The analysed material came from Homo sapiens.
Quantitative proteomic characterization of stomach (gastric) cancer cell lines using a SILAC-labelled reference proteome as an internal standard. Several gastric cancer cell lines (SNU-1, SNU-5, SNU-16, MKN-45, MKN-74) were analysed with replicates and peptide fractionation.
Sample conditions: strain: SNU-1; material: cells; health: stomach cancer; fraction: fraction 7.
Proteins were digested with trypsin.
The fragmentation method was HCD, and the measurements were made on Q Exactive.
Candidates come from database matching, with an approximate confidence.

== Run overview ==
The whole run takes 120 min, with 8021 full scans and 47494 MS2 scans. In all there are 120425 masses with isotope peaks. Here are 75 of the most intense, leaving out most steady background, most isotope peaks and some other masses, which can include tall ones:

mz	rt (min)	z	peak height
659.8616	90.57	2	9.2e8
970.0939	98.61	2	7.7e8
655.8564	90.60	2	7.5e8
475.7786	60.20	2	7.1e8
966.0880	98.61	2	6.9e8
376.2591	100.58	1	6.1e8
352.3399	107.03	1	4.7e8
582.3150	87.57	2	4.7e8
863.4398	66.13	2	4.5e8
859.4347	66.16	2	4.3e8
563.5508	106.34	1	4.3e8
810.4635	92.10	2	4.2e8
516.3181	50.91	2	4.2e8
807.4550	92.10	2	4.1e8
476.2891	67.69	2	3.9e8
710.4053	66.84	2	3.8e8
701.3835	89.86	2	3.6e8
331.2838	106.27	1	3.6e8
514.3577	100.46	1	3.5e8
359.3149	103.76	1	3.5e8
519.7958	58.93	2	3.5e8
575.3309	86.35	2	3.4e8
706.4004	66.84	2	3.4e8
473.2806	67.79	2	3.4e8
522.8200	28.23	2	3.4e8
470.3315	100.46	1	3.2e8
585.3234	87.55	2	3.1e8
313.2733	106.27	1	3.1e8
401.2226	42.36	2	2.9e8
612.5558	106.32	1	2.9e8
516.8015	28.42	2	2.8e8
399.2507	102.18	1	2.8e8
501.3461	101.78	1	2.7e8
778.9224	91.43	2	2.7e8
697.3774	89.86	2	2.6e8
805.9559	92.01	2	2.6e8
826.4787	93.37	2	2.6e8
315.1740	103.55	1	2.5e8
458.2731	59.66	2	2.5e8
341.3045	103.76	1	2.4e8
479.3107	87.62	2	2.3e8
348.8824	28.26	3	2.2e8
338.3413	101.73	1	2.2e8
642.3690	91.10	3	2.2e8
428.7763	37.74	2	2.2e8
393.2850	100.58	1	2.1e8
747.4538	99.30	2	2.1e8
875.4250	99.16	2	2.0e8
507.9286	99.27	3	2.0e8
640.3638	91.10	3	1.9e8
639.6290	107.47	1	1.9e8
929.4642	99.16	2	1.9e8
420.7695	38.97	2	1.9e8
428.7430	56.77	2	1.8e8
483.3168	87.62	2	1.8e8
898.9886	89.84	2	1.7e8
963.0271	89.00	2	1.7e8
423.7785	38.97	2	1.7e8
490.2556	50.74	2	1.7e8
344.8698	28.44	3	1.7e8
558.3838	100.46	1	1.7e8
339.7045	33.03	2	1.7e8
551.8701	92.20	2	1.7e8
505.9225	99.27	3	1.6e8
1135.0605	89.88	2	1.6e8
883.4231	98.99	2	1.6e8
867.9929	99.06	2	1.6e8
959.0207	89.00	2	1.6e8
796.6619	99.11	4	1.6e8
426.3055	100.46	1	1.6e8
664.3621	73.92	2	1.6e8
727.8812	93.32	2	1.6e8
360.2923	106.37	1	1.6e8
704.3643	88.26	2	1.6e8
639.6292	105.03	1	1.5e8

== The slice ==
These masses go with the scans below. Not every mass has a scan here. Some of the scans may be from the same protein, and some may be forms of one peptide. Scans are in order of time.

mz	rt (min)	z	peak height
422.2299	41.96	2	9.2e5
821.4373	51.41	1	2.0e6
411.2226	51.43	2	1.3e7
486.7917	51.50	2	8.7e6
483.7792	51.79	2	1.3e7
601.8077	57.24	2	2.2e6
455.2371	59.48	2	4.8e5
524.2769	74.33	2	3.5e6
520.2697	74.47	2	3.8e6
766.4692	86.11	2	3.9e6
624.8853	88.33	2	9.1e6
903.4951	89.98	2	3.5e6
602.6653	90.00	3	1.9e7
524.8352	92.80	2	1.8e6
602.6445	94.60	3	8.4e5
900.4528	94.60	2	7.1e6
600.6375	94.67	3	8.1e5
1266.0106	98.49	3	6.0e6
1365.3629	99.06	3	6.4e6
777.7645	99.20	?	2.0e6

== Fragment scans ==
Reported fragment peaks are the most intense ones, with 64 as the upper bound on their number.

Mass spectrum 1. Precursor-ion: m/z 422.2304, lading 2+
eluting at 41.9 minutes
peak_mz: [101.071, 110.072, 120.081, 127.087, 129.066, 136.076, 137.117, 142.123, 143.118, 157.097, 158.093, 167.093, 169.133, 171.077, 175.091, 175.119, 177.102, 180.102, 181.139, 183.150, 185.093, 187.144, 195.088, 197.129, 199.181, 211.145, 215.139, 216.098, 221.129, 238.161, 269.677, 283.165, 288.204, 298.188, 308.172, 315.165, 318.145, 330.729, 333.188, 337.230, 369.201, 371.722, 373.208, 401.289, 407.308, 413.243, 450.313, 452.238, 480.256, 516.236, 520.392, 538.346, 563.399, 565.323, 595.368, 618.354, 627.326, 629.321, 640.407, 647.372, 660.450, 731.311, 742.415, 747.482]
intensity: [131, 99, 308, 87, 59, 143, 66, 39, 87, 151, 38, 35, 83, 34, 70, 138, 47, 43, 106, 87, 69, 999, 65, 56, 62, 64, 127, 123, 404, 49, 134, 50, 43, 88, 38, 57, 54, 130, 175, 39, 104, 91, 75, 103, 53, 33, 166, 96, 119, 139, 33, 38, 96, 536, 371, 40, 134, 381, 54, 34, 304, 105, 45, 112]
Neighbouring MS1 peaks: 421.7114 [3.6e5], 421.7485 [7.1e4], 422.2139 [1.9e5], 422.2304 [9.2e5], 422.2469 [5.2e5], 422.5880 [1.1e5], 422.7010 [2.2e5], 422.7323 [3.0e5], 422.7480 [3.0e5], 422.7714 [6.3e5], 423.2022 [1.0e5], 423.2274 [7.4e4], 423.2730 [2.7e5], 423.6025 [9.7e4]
Fragment annotation: 181.139 (y1+ +R(+6)); 238.161 (y2+ +G); 369.201 (y3+ +M); 516.236 (y4+ +M(ox)); 629.321 (y5+ +L); 315.165 (y5++); 215.139 (b2+ +TI); 452.238 (y4-CH4SO+); 565.323 (y5-CH4SO+); 283.165 (y5-CH4SO++); 197.129 (b2-H2O+); 187.144 (a2+)
Suggested sequence: TILM(ox)MGR(+6) (95%)

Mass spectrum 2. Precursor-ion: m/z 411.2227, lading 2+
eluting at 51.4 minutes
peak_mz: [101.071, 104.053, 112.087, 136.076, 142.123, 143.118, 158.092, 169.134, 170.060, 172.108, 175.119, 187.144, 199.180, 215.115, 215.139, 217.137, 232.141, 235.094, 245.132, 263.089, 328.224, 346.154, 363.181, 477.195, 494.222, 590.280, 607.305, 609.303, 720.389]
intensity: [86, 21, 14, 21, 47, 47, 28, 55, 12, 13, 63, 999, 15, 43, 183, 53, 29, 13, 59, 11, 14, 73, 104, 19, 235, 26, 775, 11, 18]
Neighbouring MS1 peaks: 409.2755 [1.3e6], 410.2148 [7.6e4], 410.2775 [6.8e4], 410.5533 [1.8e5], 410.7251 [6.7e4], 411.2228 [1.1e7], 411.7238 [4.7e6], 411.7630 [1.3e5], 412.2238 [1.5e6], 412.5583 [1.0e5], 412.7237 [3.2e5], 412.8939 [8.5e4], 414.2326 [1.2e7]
Compared with scan 1, this peptide measures about 22.02 Da lighter. Shared peaks include scan 1's b2+. Moved by the same mass: scan 1's y4+ to 494.222, y5+ to 607.305.
Fragment annotation: 175.119 (y1+ +R); 232.141 (y2+ +G); 363.181 (y3+ +M); 494.222 (y4+ +M); 607.305 (y5+ +L); 720.389 (y6+ +I); 215.139 (b2+ +TI); 328.224 (b3+ +L); 158.092 (y1-NH3+); 215.115 (y2-NH3+); 346.154 (y3-NH3+); 477.195 (y4-NH3+); 590.280 (y5-NH3+); 187.144 (a2+); 217.137 (internal-LM-CO); 235.094 (internal-MM-CO); 245.132 (internal-LM); 263.089 (internal-MM); 104.053 (immonium M); 112.087 (immonium R-NH3)
Suggested sequence: TILMMGR (99%)

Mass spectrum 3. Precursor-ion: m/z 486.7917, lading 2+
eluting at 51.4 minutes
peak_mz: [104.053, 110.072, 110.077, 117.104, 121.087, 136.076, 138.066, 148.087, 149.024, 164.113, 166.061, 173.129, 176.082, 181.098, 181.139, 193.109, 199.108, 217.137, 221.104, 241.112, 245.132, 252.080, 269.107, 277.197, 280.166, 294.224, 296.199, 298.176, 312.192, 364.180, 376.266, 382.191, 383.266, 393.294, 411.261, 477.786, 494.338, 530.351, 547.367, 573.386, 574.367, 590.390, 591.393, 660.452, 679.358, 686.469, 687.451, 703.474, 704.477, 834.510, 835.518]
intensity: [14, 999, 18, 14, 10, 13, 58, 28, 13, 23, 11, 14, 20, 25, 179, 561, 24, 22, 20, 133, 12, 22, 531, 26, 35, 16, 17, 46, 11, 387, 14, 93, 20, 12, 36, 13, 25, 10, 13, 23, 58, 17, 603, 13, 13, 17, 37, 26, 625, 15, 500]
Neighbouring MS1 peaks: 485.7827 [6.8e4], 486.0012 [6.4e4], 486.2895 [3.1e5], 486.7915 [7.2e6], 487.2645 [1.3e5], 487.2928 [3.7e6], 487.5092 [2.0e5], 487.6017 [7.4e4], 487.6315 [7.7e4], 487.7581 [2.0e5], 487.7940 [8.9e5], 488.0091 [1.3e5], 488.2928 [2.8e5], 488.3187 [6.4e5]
Fragment annotation: 181.139 (y1+ +R(+6)); 294.224 (y2+ +L); 393.294 (y3+ +V); 494.338 (y4+ +T); 591.393 (y5+ +P); 296.199 (y5++); 704.477 (y6+ +L); 835.518 (y7+ +M); 269.107 (b2+ +HM); 382.191 (b3+ +L); 679.358 (b6+ +PTV); 164.113 (y1-NH3+); 277.197 (y2-NH3+); 376.266 (y3-NH3+); 573.386 (y5-H2O+); 574.367 (y5-NH3+); 686.469 (y6-H2O+); 687.451 (y6-NH3+); 364.180 (b3-H2O+); 241.112 (a2+); 477.786 (parent-H2O++); 181.098 (internal-PT-H2O); 199.108 (internal-PT); 217.137 (internal-ML-CO); 245.132 (internal-ML); 280.166 (internal-PTV-H2O); 298.176 (internal-PTV); 312.192 (internal-LPT); 411.261 (internal-LPTV); 104.053 (immonium M); 110.072 (immonium H)
Suggested sequence: HMLPTVLR(+6) (99%)

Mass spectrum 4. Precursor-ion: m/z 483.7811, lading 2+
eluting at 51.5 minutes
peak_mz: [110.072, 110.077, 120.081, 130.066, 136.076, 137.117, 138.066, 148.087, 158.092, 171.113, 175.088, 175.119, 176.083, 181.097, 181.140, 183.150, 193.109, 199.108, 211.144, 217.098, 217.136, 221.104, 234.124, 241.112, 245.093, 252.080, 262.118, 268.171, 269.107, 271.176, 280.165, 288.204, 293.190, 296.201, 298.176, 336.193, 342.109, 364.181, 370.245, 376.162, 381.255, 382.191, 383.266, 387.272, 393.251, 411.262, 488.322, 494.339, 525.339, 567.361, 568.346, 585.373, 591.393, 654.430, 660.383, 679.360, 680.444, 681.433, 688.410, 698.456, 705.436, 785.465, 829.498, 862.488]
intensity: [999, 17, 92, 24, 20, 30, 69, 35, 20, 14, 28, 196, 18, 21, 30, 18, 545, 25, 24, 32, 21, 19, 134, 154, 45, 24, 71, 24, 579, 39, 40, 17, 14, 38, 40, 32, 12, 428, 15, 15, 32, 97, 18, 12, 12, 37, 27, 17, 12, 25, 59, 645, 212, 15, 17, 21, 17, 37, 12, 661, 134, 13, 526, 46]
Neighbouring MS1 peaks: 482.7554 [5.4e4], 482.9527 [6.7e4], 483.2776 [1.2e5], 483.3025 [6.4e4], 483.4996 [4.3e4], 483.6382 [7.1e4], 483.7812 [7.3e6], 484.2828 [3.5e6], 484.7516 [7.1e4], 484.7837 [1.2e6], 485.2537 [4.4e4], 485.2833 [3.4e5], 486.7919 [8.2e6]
Compared with scan 3, the neutral mass is about 6.02 Da lighter. Shared peaks include that scan's b2+, b3+ and b6+. Moved by the same mass: that scan's y1+ to 175.119, y2+ to 288.204, y3+ to 387.272, y4+ to 488.322, y5+ to 585.373.
Fragment annotation: 175.119 (y1+ +R); 288.204 (y2+ +L); 387.272 (y3+ +V); 488.322 (y4+ +T); 585.373 (y5+ +P); 293.190 (y5++); 698.456 (y6+ +L); 829.498 (y7+ +M); 269.107 (b2+ +HM); 382.191 (b3+ +L); 679.360 (b6+ +PTV); 158.092 (y1-NH3+); 271.176 (y2-NH3+); 370.245 (y3-NH3+); 567.361 (y5-H2O+); 568.346 (y5-NH3+); 680.444 (y6-H2O+); 681.433 (y6-NH3+); 364.181 (b3-H2O+); 241.112 (a2+); 171.113 (internal-PT-CO); 181.097 (internal-PT-H2O); 183.150 (internal-LP-CO); 199.108 (internal-PT); 211.144 (internal-LP); 280.165 (internal-PTV-H2O); 298.176 (internal-PTV); 411.262 (internal-LPTV); 110.072 (immonium H)
Suggested sequence: HMLPTVLR (99%)

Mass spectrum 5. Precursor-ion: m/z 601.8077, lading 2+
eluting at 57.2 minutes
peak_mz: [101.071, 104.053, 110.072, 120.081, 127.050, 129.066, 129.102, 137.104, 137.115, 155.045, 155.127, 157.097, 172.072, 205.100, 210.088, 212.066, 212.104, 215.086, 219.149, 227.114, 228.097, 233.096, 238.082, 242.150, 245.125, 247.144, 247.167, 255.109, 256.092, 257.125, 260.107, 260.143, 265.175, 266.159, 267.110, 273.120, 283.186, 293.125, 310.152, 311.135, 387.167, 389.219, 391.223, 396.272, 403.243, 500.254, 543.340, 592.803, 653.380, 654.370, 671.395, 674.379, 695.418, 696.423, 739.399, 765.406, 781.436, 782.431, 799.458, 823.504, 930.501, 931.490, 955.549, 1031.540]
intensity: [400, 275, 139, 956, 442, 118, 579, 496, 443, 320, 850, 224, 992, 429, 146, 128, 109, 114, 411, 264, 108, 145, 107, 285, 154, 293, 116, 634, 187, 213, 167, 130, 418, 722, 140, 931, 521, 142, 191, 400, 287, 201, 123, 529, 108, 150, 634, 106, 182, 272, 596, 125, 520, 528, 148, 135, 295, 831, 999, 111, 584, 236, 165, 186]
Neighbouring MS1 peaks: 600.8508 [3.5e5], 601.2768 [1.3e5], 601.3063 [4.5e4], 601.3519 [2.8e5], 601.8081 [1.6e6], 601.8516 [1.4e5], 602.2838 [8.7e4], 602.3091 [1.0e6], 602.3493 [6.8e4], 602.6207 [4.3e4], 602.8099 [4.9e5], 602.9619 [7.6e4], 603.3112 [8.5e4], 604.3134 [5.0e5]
Fragment annotation: 155.127 (y1+ +K(+8)); 283.186 (y2+ +Q); 396.272 (y3+ +L); 543.340 (y4+ +F); 671.395 (y5+ +Q); 799.458 (y6+ +Q); 930.501 (y7+ +M); 1031.540 (y8+ +T); 172.072 (b2+ +GN); 273.120 (b3+ +T); 137.115 (y1-H2O+); 265.175 (y2-H2O+); 266.159 (y2-NH3+); 654.370 (y5-NH3+); 782.431 (y6-NH3+); 155.045 (b2-NH3+); 255.109 (b3-H2O+); 256.092 (b3-NH3+); 245.125 (a3+); 592.803 (parent-H2O++); 205.100 (internal-TM-CO); 215.086 (internal-TM-H2O); 233.096 (internal-TM); 242.150 (internal-LQ); 257.125 (internal-QQ); 260.107 (internal-MQ); 389.219 (internal-QFL); 101.071 (immonium Q); 104.053 (immonium M); 120.081 (immonium F)
Suggested sequence: GNTMQQFLQK(+8) (99%)

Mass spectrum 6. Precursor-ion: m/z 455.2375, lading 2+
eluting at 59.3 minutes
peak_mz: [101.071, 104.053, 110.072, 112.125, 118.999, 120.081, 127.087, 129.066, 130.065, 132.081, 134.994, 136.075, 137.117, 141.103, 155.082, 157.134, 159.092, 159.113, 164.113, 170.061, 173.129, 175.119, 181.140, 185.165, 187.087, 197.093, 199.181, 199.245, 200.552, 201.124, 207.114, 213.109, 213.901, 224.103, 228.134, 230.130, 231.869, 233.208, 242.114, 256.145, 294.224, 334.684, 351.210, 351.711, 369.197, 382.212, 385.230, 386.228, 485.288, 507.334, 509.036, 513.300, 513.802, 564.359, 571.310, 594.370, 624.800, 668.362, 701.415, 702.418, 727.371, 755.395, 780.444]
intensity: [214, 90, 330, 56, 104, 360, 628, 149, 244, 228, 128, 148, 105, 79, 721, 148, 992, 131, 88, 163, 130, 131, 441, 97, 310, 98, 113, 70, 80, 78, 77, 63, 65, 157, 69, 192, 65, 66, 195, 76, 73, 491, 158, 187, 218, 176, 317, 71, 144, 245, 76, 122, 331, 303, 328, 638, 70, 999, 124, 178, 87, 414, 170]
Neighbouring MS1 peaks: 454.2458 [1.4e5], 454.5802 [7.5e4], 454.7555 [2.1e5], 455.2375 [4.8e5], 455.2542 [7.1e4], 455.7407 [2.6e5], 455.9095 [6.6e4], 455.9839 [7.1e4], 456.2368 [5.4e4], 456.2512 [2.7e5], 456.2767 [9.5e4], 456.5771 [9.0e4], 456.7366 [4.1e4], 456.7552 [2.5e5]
Fragment annotation: 181.140 (y1+ +R(+6)); 385.230 (y3+ +GF); 571.310 (y4+ +W); 668.362 (y5+ +P); 334.684 (y5++); 755.395 (y6+ +S); 155.082 (b2+ +GP); 242.114 (b3+ +S); 164.113 (y1-NH3+); 369.197 (y6-H2O++); 224.103 (b3-H2O+); 127.087 (a2+); 120.081 (immonium F); 159.092 (immonium W)
Suggested sequence: GPSPWGFR(+6) (99%)

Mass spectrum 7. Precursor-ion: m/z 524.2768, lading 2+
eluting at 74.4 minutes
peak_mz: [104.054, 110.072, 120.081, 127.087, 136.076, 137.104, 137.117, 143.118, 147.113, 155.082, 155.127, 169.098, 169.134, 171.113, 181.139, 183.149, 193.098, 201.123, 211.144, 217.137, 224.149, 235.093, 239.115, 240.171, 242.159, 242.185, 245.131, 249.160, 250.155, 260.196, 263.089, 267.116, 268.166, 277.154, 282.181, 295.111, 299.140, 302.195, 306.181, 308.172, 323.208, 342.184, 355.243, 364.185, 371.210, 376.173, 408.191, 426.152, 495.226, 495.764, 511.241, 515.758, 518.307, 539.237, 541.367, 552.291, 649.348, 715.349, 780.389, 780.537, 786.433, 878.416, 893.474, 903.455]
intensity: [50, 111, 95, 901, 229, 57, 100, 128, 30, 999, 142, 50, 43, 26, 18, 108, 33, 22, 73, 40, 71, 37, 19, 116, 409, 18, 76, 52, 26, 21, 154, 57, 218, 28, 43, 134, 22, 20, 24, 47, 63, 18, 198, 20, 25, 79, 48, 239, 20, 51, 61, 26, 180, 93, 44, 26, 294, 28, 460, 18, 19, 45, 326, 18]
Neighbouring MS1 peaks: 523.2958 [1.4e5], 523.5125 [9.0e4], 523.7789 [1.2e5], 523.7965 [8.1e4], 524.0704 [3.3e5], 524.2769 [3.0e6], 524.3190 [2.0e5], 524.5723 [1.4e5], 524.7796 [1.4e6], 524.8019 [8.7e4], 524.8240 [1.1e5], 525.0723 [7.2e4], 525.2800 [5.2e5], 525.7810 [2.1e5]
Fragment annotation: 155.127 (y1+ +K(+8)); 242.159 (y2+ +S); 355.243 (y3+ +I); 518.307 (y4+ +Y); 649.348 (y5+ +M); 780.389 (y6+ +M); 893.474 (y7+ +L); 495.764 (y8++ +P); 155.082 (b2+ +GP); 268.166 (b3+ +L); 137.117 (y1-H2O+); 224.149 (y2-H2O+); 250.155 (b3-H2O+); 127.087 (a2+); 240.171 (a3+); 515.758 (parent-NH3++); 183.149 (internal-PL-CO); 201.123 (internal-IS); 211.144 (internal-PL); 217.137 (internal-LM-CO); 235.093 (internal-MM-CO); 245.131 (internal-LM); 249.160 (internal-YI-CO); 263.089 (internal-MM); 267.116 (internal-MY-CO); 277.154 (internal-YI); 295.111 (internal-MY); 342.184 (internal-PLM); 364.185 (internal-YIS); 376.173 (internal-LMM); 426.152 (internal-MMY); 495.226 (internal-MYIS); 539.237 (internal-LMMY); 104.054 (immonium M); 136.076 (immonium Y)
Suggested sequence: GPLMMYISK(+8) (99%)

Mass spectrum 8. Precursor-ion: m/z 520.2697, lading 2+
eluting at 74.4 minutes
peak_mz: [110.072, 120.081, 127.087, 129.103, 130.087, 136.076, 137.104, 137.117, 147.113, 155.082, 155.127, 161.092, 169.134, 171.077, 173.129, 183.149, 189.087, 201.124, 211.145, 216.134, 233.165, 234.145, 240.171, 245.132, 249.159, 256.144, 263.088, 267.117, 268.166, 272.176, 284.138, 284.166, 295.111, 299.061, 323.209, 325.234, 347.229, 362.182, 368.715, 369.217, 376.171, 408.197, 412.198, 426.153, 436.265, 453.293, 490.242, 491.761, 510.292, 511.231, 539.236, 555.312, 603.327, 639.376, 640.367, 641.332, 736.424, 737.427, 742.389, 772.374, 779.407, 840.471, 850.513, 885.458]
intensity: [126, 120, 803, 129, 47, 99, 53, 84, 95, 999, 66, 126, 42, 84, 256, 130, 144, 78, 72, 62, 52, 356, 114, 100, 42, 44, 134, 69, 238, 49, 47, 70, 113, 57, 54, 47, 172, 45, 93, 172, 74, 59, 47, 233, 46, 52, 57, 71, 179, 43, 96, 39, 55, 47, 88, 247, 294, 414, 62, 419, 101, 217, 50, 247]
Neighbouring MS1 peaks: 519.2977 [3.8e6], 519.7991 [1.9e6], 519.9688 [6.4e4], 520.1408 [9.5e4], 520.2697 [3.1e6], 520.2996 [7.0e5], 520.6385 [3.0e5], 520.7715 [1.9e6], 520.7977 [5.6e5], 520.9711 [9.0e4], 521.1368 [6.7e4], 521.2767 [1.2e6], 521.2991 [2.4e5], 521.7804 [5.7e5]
Against scan 7, this peptide measures about 8.01 Da lighter. Shared peaks include that scan's b2+ and b3+. Moved by the same mass: that scan's y1+ to 147.113, y2+ to 234.145, y3+ to 347.229, y4+ to 510.292, y5+ to 641.332.
Fragment annotation: 147.113 (y1+ +K); 234.145 (y2+ +S); 347.229 (y3+ +I); 510.292 (y4+ +Y); 641.332 (y5+ +M); 772.374 (y6+ +M); 885.458 (y7+ +L); 491.761 (y8++ +P); 155.082 (b2+ +GP); 268.166 (b3+ +L); 129.103 (y1-H2O+); 130.087 (y1-NH3+); 216.134 (y2-H2O+); 127.087 (a2+); 240.171 (a3+); 173.129 (internal-IS-CO); 183.149 (internal-PL-CO); 201.124 (internal-IS); 211.145 (internal-PL); 245.132 (internal-LM); 263.088 (internal-MM); 267.117 (internal-MY-CO); 295.111 (internal-MY); 376.171 (internal-LMM); 408.197 (internal-MYI); 426.153 (internal-MMY); 539.236 (internal-LMMY); 136.076 (immonium Y)
Suggested sequence: GPLMMYISK (99%)

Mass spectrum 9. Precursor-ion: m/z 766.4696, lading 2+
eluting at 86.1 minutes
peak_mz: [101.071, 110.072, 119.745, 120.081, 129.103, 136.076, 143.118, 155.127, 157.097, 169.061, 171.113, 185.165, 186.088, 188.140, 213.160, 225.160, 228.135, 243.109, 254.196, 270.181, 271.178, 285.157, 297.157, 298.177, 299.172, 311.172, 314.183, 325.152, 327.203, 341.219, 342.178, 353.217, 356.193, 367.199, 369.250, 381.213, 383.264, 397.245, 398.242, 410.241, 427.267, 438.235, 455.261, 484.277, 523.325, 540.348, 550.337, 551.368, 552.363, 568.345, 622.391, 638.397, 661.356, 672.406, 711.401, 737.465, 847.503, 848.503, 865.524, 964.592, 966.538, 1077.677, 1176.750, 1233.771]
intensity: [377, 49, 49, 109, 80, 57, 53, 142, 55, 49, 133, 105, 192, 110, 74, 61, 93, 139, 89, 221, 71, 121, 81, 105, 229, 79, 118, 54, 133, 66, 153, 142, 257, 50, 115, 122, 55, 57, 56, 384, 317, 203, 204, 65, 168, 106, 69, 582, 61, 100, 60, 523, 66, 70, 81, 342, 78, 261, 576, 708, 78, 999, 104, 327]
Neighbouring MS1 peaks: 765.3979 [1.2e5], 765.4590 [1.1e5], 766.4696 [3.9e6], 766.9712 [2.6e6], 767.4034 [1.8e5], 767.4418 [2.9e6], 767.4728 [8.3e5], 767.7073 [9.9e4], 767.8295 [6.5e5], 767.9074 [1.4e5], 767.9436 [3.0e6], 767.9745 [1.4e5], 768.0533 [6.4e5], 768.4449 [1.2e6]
Fragment annotation: 155.127 (y1+ +K(+8)); 254.196 (y2+ +V); 551.368 (y5+ +PSL); 638.397 (y6+ +S); 737.465 (y7+ +V); 865.524 (y8+ +Q); 964.592 (y9+ +V); 1077.677 (y10+ +L); 1176.750 (y11+ +V); 1233.771 (y12+ +G); 171.113 (b2+ +LG); 299.172 (b3+ +Q); 356.193 (b4+ +G); 455.261 (b5+ +V); 568.345 (b6+ +L); 848.503 (y8-NH3+); 672.406 (y13-H2O++); 438.235 (b5-NH3+); 550.337 (b6-H2O+); 143.118 (a2+); 271.178 (a3+); 427.267 (a5+); 540.348 (a6+); 129.103 (internal-GV-CO); 157.097 (internal-GV); 185.165 (internal-VL-CO); 186.088 (internal-GQ); 213.160 (internal-VL); 228.135 (internal-VQ); 243.109 (internal-GQG); 270.181 (internal-GVL); 285.157 (internal-QGV); 298.177 (internal-PSL); 327.203 (internal-VQV); 341.219 (internal-LVQ); 342.178 (internal-GQGV); 369.250 (internal-GVLV); 397.245 (internal-PSLV); 398.242 (internal-QGVL); 101.071 (immonium Q)
Suggested sequence: LGQGVLVQVSPSLVK(+8) (99%)

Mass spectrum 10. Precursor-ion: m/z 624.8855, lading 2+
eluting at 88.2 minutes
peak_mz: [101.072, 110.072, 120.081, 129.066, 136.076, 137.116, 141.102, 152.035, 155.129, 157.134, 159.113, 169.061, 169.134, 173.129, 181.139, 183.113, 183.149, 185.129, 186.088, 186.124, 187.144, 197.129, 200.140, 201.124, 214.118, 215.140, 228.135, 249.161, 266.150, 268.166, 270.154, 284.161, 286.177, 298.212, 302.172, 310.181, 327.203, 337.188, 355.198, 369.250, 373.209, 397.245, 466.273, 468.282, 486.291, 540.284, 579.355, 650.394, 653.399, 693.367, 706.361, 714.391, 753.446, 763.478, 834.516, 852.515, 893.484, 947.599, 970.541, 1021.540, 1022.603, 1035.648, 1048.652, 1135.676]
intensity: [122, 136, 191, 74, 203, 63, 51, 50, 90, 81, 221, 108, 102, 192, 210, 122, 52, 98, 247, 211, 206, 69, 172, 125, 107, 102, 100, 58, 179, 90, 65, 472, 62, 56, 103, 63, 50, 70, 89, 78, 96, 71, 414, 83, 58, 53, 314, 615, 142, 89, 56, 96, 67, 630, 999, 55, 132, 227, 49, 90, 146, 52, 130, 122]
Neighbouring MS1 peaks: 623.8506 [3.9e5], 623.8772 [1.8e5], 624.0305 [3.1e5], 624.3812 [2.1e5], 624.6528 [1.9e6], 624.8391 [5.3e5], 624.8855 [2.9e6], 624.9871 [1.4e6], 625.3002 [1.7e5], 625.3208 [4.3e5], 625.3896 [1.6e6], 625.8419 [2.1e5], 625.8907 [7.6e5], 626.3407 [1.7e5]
Fragment annotation: 181.139 (y1+ +R(+6)); 310.181 (y2+ +E); 466.273 (y4+ +GV); 579.355 (y5+ +L); 650.394 (y6+ +A); 763.478 (y7+ +L); 834.516 (y8+ +A); 947.599 (y9+ +I); 1048.652 (y10+ +T); 1135.676 (y11+ +S); 201.124 (b2+ +LS); 302.172 (b3+ +T); 486.291 (b5+ +IA); 183.113 (b2-H2O+); 284.161 (b3-H2O+); 397.245 (b4-H2O+); 468.282 (b5-H2O+); 173.129 (a2+); 157.134 (internal-IA-CO); 185.129 (internal-IA); 187.144 (internal-TI-CO); 197.129 (internal-TI-H2O); 215.140 (internal-TI); 268.166 (internal-TIA-H2O); 286.177 (internal-TIA); 298.212 (internal-IAL); 369.250 (internal-IALA); 373.209 (internal-STIA)
Suggested sequence: LSTIALALGVER(+6) (99%)

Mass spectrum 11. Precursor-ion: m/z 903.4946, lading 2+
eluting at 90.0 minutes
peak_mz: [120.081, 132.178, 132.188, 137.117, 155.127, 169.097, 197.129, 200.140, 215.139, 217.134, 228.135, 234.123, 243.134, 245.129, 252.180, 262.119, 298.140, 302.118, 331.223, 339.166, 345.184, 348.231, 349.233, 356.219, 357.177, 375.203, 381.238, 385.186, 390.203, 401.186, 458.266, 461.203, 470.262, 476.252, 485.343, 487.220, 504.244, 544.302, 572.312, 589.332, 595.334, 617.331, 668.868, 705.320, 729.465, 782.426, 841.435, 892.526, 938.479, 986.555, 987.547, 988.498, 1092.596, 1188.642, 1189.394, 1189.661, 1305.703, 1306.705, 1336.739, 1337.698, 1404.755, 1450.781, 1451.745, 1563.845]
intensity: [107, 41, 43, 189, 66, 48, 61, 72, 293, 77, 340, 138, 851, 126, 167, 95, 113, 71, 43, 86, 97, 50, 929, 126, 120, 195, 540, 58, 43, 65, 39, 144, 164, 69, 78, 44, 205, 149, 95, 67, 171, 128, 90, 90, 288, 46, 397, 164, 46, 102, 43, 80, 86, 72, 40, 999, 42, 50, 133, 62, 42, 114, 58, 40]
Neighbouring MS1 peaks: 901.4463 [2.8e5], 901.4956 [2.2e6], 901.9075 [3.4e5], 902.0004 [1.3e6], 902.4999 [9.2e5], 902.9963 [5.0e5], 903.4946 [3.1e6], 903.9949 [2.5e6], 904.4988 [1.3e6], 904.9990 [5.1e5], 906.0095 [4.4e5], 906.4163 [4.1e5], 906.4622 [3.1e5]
Fragment annotation: 155.127 (y1+ +K(+8)); 252.180 (y2+ +P); 349.233 (y3+ +P); 485.343 (y4+ +K(+8)); 729.465 (y6+ +PF); 892.526 (y7+ +Y); 1189.661 (y10+ +PAE); 595.334 (y10++); 1336.739 (y11+ +F); 668.868 (y11++); 1450.781 (y12+ +N); 1563.845 (y13+ +I); 782.426 (y13++); 243.134 (b2+ +IE); 356.219 (b3+ +I); 470.262 (b4+ +N); 617.331 (b5+ +F); 137.117 (y1-H2O+); 331.223 (y3-H2O+); 215.139 (a2+); 589.332 (a5+); 169.097 (internal-PA); 200.140 (internal-IN-CO); 217.134 (internal-FP-CO); 228.135 (internal-IN); 234.123 (internal-NF-CO); 245.129 (internal-FP); 262.119 (internal-NF); 298.140 (internal-PAE); 339.166 (internal-EIN-H2O); 357.177 (internal-EIN); 375.203 (internal-INF); 381.238 (internal-PFK(+8)); 461.203 (internal-PAEY); 504.244 (internal-EINF); 544.302 (internal-YPFK(+8)); 705.320 (internal-PAEYPF); 120.081 (immonium F)
Suggested sequence: IEINFPAEYPFK(+8)PPK(+8) (99%)

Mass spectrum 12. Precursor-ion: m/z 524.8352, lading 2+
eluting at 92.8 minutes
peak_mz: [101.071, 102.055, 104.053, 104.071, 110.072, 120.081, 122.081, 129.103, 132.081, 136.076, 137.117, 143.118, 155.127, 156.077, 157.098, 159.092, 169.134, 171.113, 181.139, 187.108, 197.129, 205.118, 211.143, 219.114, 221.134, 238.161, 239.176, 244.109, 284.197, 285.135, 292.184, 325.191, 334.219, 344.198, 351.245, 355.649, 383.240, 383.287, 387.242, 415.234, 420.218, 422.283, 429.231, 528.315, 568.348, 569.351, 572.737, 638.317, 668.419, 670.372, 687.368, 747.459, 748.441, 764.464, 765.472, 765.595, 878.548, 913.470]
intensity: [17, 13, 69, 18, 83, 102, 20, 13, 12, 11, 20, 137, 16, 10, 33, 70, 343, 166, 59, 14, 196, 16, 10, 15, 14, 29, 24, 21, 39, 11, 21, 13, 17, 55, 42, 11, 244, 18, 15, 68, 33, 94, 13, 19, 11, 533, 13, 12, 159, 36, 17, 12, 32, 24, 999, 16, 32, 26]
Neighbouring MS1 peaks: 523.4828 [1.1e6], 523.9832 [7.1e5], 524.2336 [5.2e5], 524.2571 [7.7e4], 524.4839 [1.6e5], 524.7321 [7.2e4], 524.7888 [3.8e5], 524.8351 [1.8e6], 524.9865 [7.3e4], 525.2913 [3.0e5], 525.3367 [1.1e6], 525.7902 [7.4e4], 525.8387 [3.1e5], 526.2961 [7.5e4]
Fragment annotation: 181.139 (y1+ +R(+6)); 238.161 (y2+ +G); 351.245 (y3+ +L); 422.283 (y4+ +A); 569.351 (y5+ +F); 668.419 (y6+ +V); 765.472 (y7+ +P); 383.240 (y7++); 878.548 (y8+ +I); 171.113 (b2+ +GL); 284.197 (b3+ +I); 221.134 (y2-NH3+); 334.219 (y3-NH3+); 748.441 (y7-NH3+); 143.118 (a2+); 169.134 (internal-PV-CO); 197.129 (internal-PV); 211.143 (internal-IP); 219.114 (internal-FA); 344.198 (internal-PVF); 415.234 (internal-PVFA); 528.315 (internal-PVFAL); 120.081 (immonium F)
Suggested sequence: GLIPVFALGR(+6) (99%)

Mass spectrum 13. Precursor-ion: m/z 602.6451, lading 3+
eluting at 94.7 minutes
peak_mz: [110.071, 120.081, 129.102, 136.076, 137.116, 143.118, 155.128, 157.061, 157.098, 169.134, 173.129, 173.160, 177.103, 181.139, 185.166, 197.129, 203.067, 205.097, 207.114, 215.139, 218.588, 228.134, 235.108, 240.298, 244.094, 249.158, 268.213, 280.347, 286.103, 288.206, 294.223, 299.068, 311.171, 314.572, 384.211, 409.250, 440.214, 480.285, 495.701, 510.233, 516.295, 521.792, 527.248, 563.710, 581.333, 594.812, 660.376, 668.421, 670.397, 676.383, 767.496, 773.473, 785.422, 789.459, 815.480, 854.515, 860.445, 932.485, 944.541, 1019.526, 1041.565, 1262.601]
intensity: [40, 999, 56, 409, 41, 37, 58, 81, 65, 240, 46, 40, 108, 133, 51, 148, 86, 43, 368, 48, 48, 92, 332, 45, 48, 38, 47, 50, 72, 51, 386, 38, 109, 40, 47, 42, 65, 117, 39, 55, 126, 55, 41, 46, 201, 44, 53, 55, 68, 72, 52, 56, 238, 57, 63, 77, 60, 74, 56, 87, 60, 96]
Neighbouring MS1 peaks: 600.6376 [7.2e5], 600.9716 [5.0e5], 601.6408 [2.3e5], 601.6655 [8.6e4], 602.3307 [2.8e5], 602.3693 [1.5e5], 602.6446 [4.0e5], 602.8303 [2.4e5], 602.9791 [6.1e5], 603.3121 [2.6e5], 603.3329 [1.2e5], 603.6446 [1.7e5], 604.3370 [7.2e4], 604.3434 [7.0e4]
Fragment annotation: 181.139 (y1+ +R(+6)); 294.223 (y2+ +L); 409.250 (y3+ +D); 480.285 (y4+ +A); 581.333 (y5+ +T); 785.422 (y7+ +GF); 932.485 (y8+ +F); 1019.526 (y9+ +S); 1262.601 (y11+ +NE); 235.108 (b2+ +AY); 384.211 (y7-H2O++); 207.114 (a2+); 169.134 (internal-PV-CO); 177.103 (internal-FG-CO); 197.129 (internal-PV); 205.097 (internal-FG); 244.094 (internal-NE); 311.171 (internal-PVN); 440.214 (internal-PVNE); 527.248 (internal-PVNES); 120.081 (immonium F); 136.076 (immonium Y)
Suggested sequence: AYLPVNESFGFTADLR(+6) (99%)

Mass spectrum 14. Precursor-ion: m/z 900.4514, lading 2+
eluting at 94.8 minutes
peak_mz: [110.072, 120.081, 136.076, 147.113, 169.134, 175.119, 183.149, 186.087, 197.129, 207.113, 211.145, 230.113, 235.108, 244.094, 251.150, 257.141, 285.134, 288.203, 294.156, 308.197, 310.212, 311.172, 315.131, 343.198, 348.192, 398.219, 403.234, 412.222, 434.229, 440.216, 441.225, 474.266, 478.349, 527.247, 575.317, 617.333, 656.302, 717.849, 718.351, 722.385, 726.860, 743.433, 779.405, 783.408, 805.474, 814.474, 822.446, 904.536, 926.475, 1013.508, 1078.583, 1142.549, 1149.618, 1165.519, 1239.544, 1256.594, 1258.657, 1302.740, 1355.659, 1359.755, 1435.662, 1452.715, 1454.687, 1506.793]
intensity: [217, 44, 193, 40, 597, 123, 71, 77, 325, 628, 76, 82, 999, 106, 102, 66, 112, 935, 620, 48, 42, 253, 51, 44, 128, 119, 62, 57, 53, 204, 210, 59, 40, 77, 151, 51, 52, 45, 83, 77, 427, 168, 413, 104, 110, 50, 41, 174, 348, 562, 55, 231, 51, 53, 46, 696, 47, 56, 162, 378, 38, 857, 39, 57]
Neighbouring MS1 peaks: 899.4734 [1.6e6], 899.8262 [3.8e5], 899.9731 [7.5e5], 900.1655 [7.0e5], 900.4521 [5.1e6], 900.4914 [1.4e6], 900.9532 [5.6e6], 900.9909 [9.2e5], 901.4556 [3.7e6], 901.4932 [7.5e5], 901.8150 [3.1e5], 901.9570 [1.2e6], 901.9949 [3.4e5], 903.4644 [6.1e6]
Relative to scan 13, this peptide measures about 6.03 Da lighter. Shared peaks include that scan's b2+. Moved by the same mass: that scan's y1+ to 175.119, y2+ to 288.203, y3+ to 403.234, y4+ to 474.266, y5+ to 575.317.
Fragment annotation: 175.119 (y1+ +R); 288.203 (y2+ +L); 403.234 (y3+ +D); 474.266 (y4+ +A); 575.317 (y5+ +T); 722.385 (y6+ +F); 779.405 (y7+ +G); 926.475 (y8+ +F); 1013.508 (y9+ +S); 1142.549 (y10+ +E); 1256.594 (y11+ +N); 1355.659 (y12+ +V); 1452.715 (y13+ +P); 726.860 (y13++); 783.408 (y14++ +L); 235.108 (b2+ +AY); 348.192 (b3+ +L); 717.849 (y13-H2O++); 718.351 (y13-NH3++); 207.113 (a2+); 169.134 (internal-PV-CO); 183.149 (internal-LP-CO); 197.129 (internal-PV); 211.145 (internal-LP); 244.094 (internal-NE); 310.212 (internal-LPV); 311.172 (internal-PVN); 440.216 (internal-PVNE); 527.247 (internal-PVNES); 120.081 (immonium F); 136.076 (immonium Y)
Suggested sequence: AYLPVNESFGFTADLR (99%)

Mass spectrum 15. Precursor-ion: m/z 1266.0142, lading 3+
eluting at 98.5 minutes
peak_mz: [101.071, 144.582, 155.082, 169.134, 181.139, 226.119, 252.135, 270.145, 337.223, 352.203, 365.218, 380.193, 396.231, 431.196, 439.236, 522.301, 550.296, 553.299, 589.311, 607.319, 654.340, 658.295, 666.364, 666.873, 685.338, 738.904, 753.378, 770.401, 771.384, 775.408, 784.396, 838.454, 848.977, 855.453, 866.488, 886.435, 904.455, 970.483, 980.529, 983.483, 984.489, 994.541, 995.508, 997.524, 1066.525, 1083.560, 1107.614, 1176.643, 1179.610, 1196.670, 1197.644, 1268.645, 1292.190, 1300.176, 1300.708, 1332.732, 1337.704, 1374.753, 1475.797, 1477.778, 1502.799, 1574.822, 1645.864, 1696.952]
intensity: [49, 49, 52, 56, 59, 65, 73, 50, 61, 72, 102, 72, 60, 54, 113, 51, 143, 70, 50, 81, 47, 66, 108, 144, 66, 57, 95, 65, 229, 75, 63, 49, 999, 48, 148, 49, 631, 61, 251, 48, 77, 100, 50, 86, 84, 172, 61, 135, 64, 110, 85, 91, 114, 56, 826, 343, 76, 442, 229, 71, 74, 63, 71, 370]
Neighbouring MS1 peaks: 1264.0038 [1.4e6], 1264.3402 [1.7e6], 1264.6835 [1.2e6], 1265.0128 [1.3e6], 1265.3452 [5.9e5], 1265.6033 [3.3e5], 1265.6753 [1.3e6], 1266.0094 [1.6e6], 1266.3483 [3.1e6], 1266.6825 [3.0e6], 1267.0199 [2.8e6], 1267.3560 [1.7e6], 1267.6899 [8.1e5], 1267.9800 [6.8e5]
Fragment annotation: 181.139 (y1+ +R(+6)); 352.203 (y3+ +GN); 439.236 (y4+ +S); 666.364 (y6+ +NL); 866.488 (y8+ +SL); 994.541 (y9+ +Q); 1107.614 (y10+ +L); 1332.732 (y12+ +PQ); 666.873 (y12++); 1696.952 (y16+); 848.977 (y16++); 997.524 (y19++ +PAE); 1300.708 (y26++); 770.401 (b8+); 1083.560 (b11+ +LEA); 1196.670 (b12+ +L); 1292.190 (y26-NH3++); 753.378 (b8-NH3+); 995.508 (b10-NH3+); 1066.525 (b11-NH3+); 1179.610 (b12-NH3+); 155.082 (internal-PG); 226.119 (internal-PQ); 252.135 (internal-PPG); 365.218 (internal-LPPG); 380.193 (internal-PPGQ); 550.296 (internal-PPGQGL); 101.071 (immonium Q)
Suggested sequence: VLDLSGNALEALPPGQGLGPAEPPGLPQLQSLNLSGNR(+6) (90%)

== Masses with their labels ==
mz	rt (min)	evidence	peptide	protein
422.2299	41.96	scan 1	TILM(ox)MGR(+6)	EEF2
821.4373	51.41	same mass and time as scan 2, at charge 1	TILMMGR	EEF2
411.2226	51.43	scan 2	TILMMGR	EEF2
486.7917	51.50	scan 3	HMLPTVLR(+6)	PPP2R1A
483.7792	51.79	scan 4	HMLPTVLR	PPP2R1A
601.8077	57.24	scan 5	GNTMQQFLQK(+8)	FAM50A
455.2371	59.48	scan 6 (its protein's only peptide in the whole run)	GPSPWGFR(+6)	PDLIM4 (rests on one peptide)
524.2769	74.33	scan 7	GPLMMYISK(+8)	EEF2
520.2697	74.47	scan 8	GPLMMYISK	EEF2
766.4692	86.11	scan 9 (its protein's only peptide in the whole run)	LGQGVLVQVSPSLVK(+8)	EXOSC2 (rests on one peptide)
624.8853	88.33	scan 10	LSTIALALGVER(+6)	PPP2R1A (or a close relative)
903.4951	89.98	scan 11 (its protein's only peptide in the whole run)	IEINFPAEYPFK(+8)PPK(+8)	UBE2L3 (rests on one peptide)
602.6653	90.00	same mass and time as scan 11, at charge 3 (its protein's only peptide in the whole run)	IEINFPAEYPFK(+8)PPK(+8)	UBE2L3 (rests on one peptide)
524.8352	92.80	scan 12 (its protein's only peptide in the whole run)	GLIPVFALGR(+6)	CPSF3 (rests on one peptide)
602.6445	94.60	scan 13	AYLPVNESFGFTADLR(+6)	EEF2
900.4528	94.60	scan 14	AYLPVNESFGFTADLR	EEF2
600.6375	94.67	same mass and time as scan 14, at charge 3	AYLPVNESFGFTADLR	EEF2
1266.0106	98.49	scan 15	VLDLSGNALEALPPGQGLGPAEPPGLPQLQSLNLSGNR(+6)	LRRC47
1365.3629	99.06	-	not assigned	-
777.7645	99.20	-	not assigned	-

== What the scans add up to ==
- Scans 1, 2, 7, 8, 13 and 14: 3 peptides of Elongation factor 2 (EEF2, P13639). These scans cover residues 392-400, 450-456 and 786-801 of its 858 residues.
- Scans 3, 4 and 10: 2 peptides of Serine/threonine-protein phosphatase 2A 65 kDa regulatory subunit A alpha isoform (PPP2R1A, P30153). These scans cover residues 35-46 and 520-527 of its 589 residues. 1 of the peptides could also come from a close relative.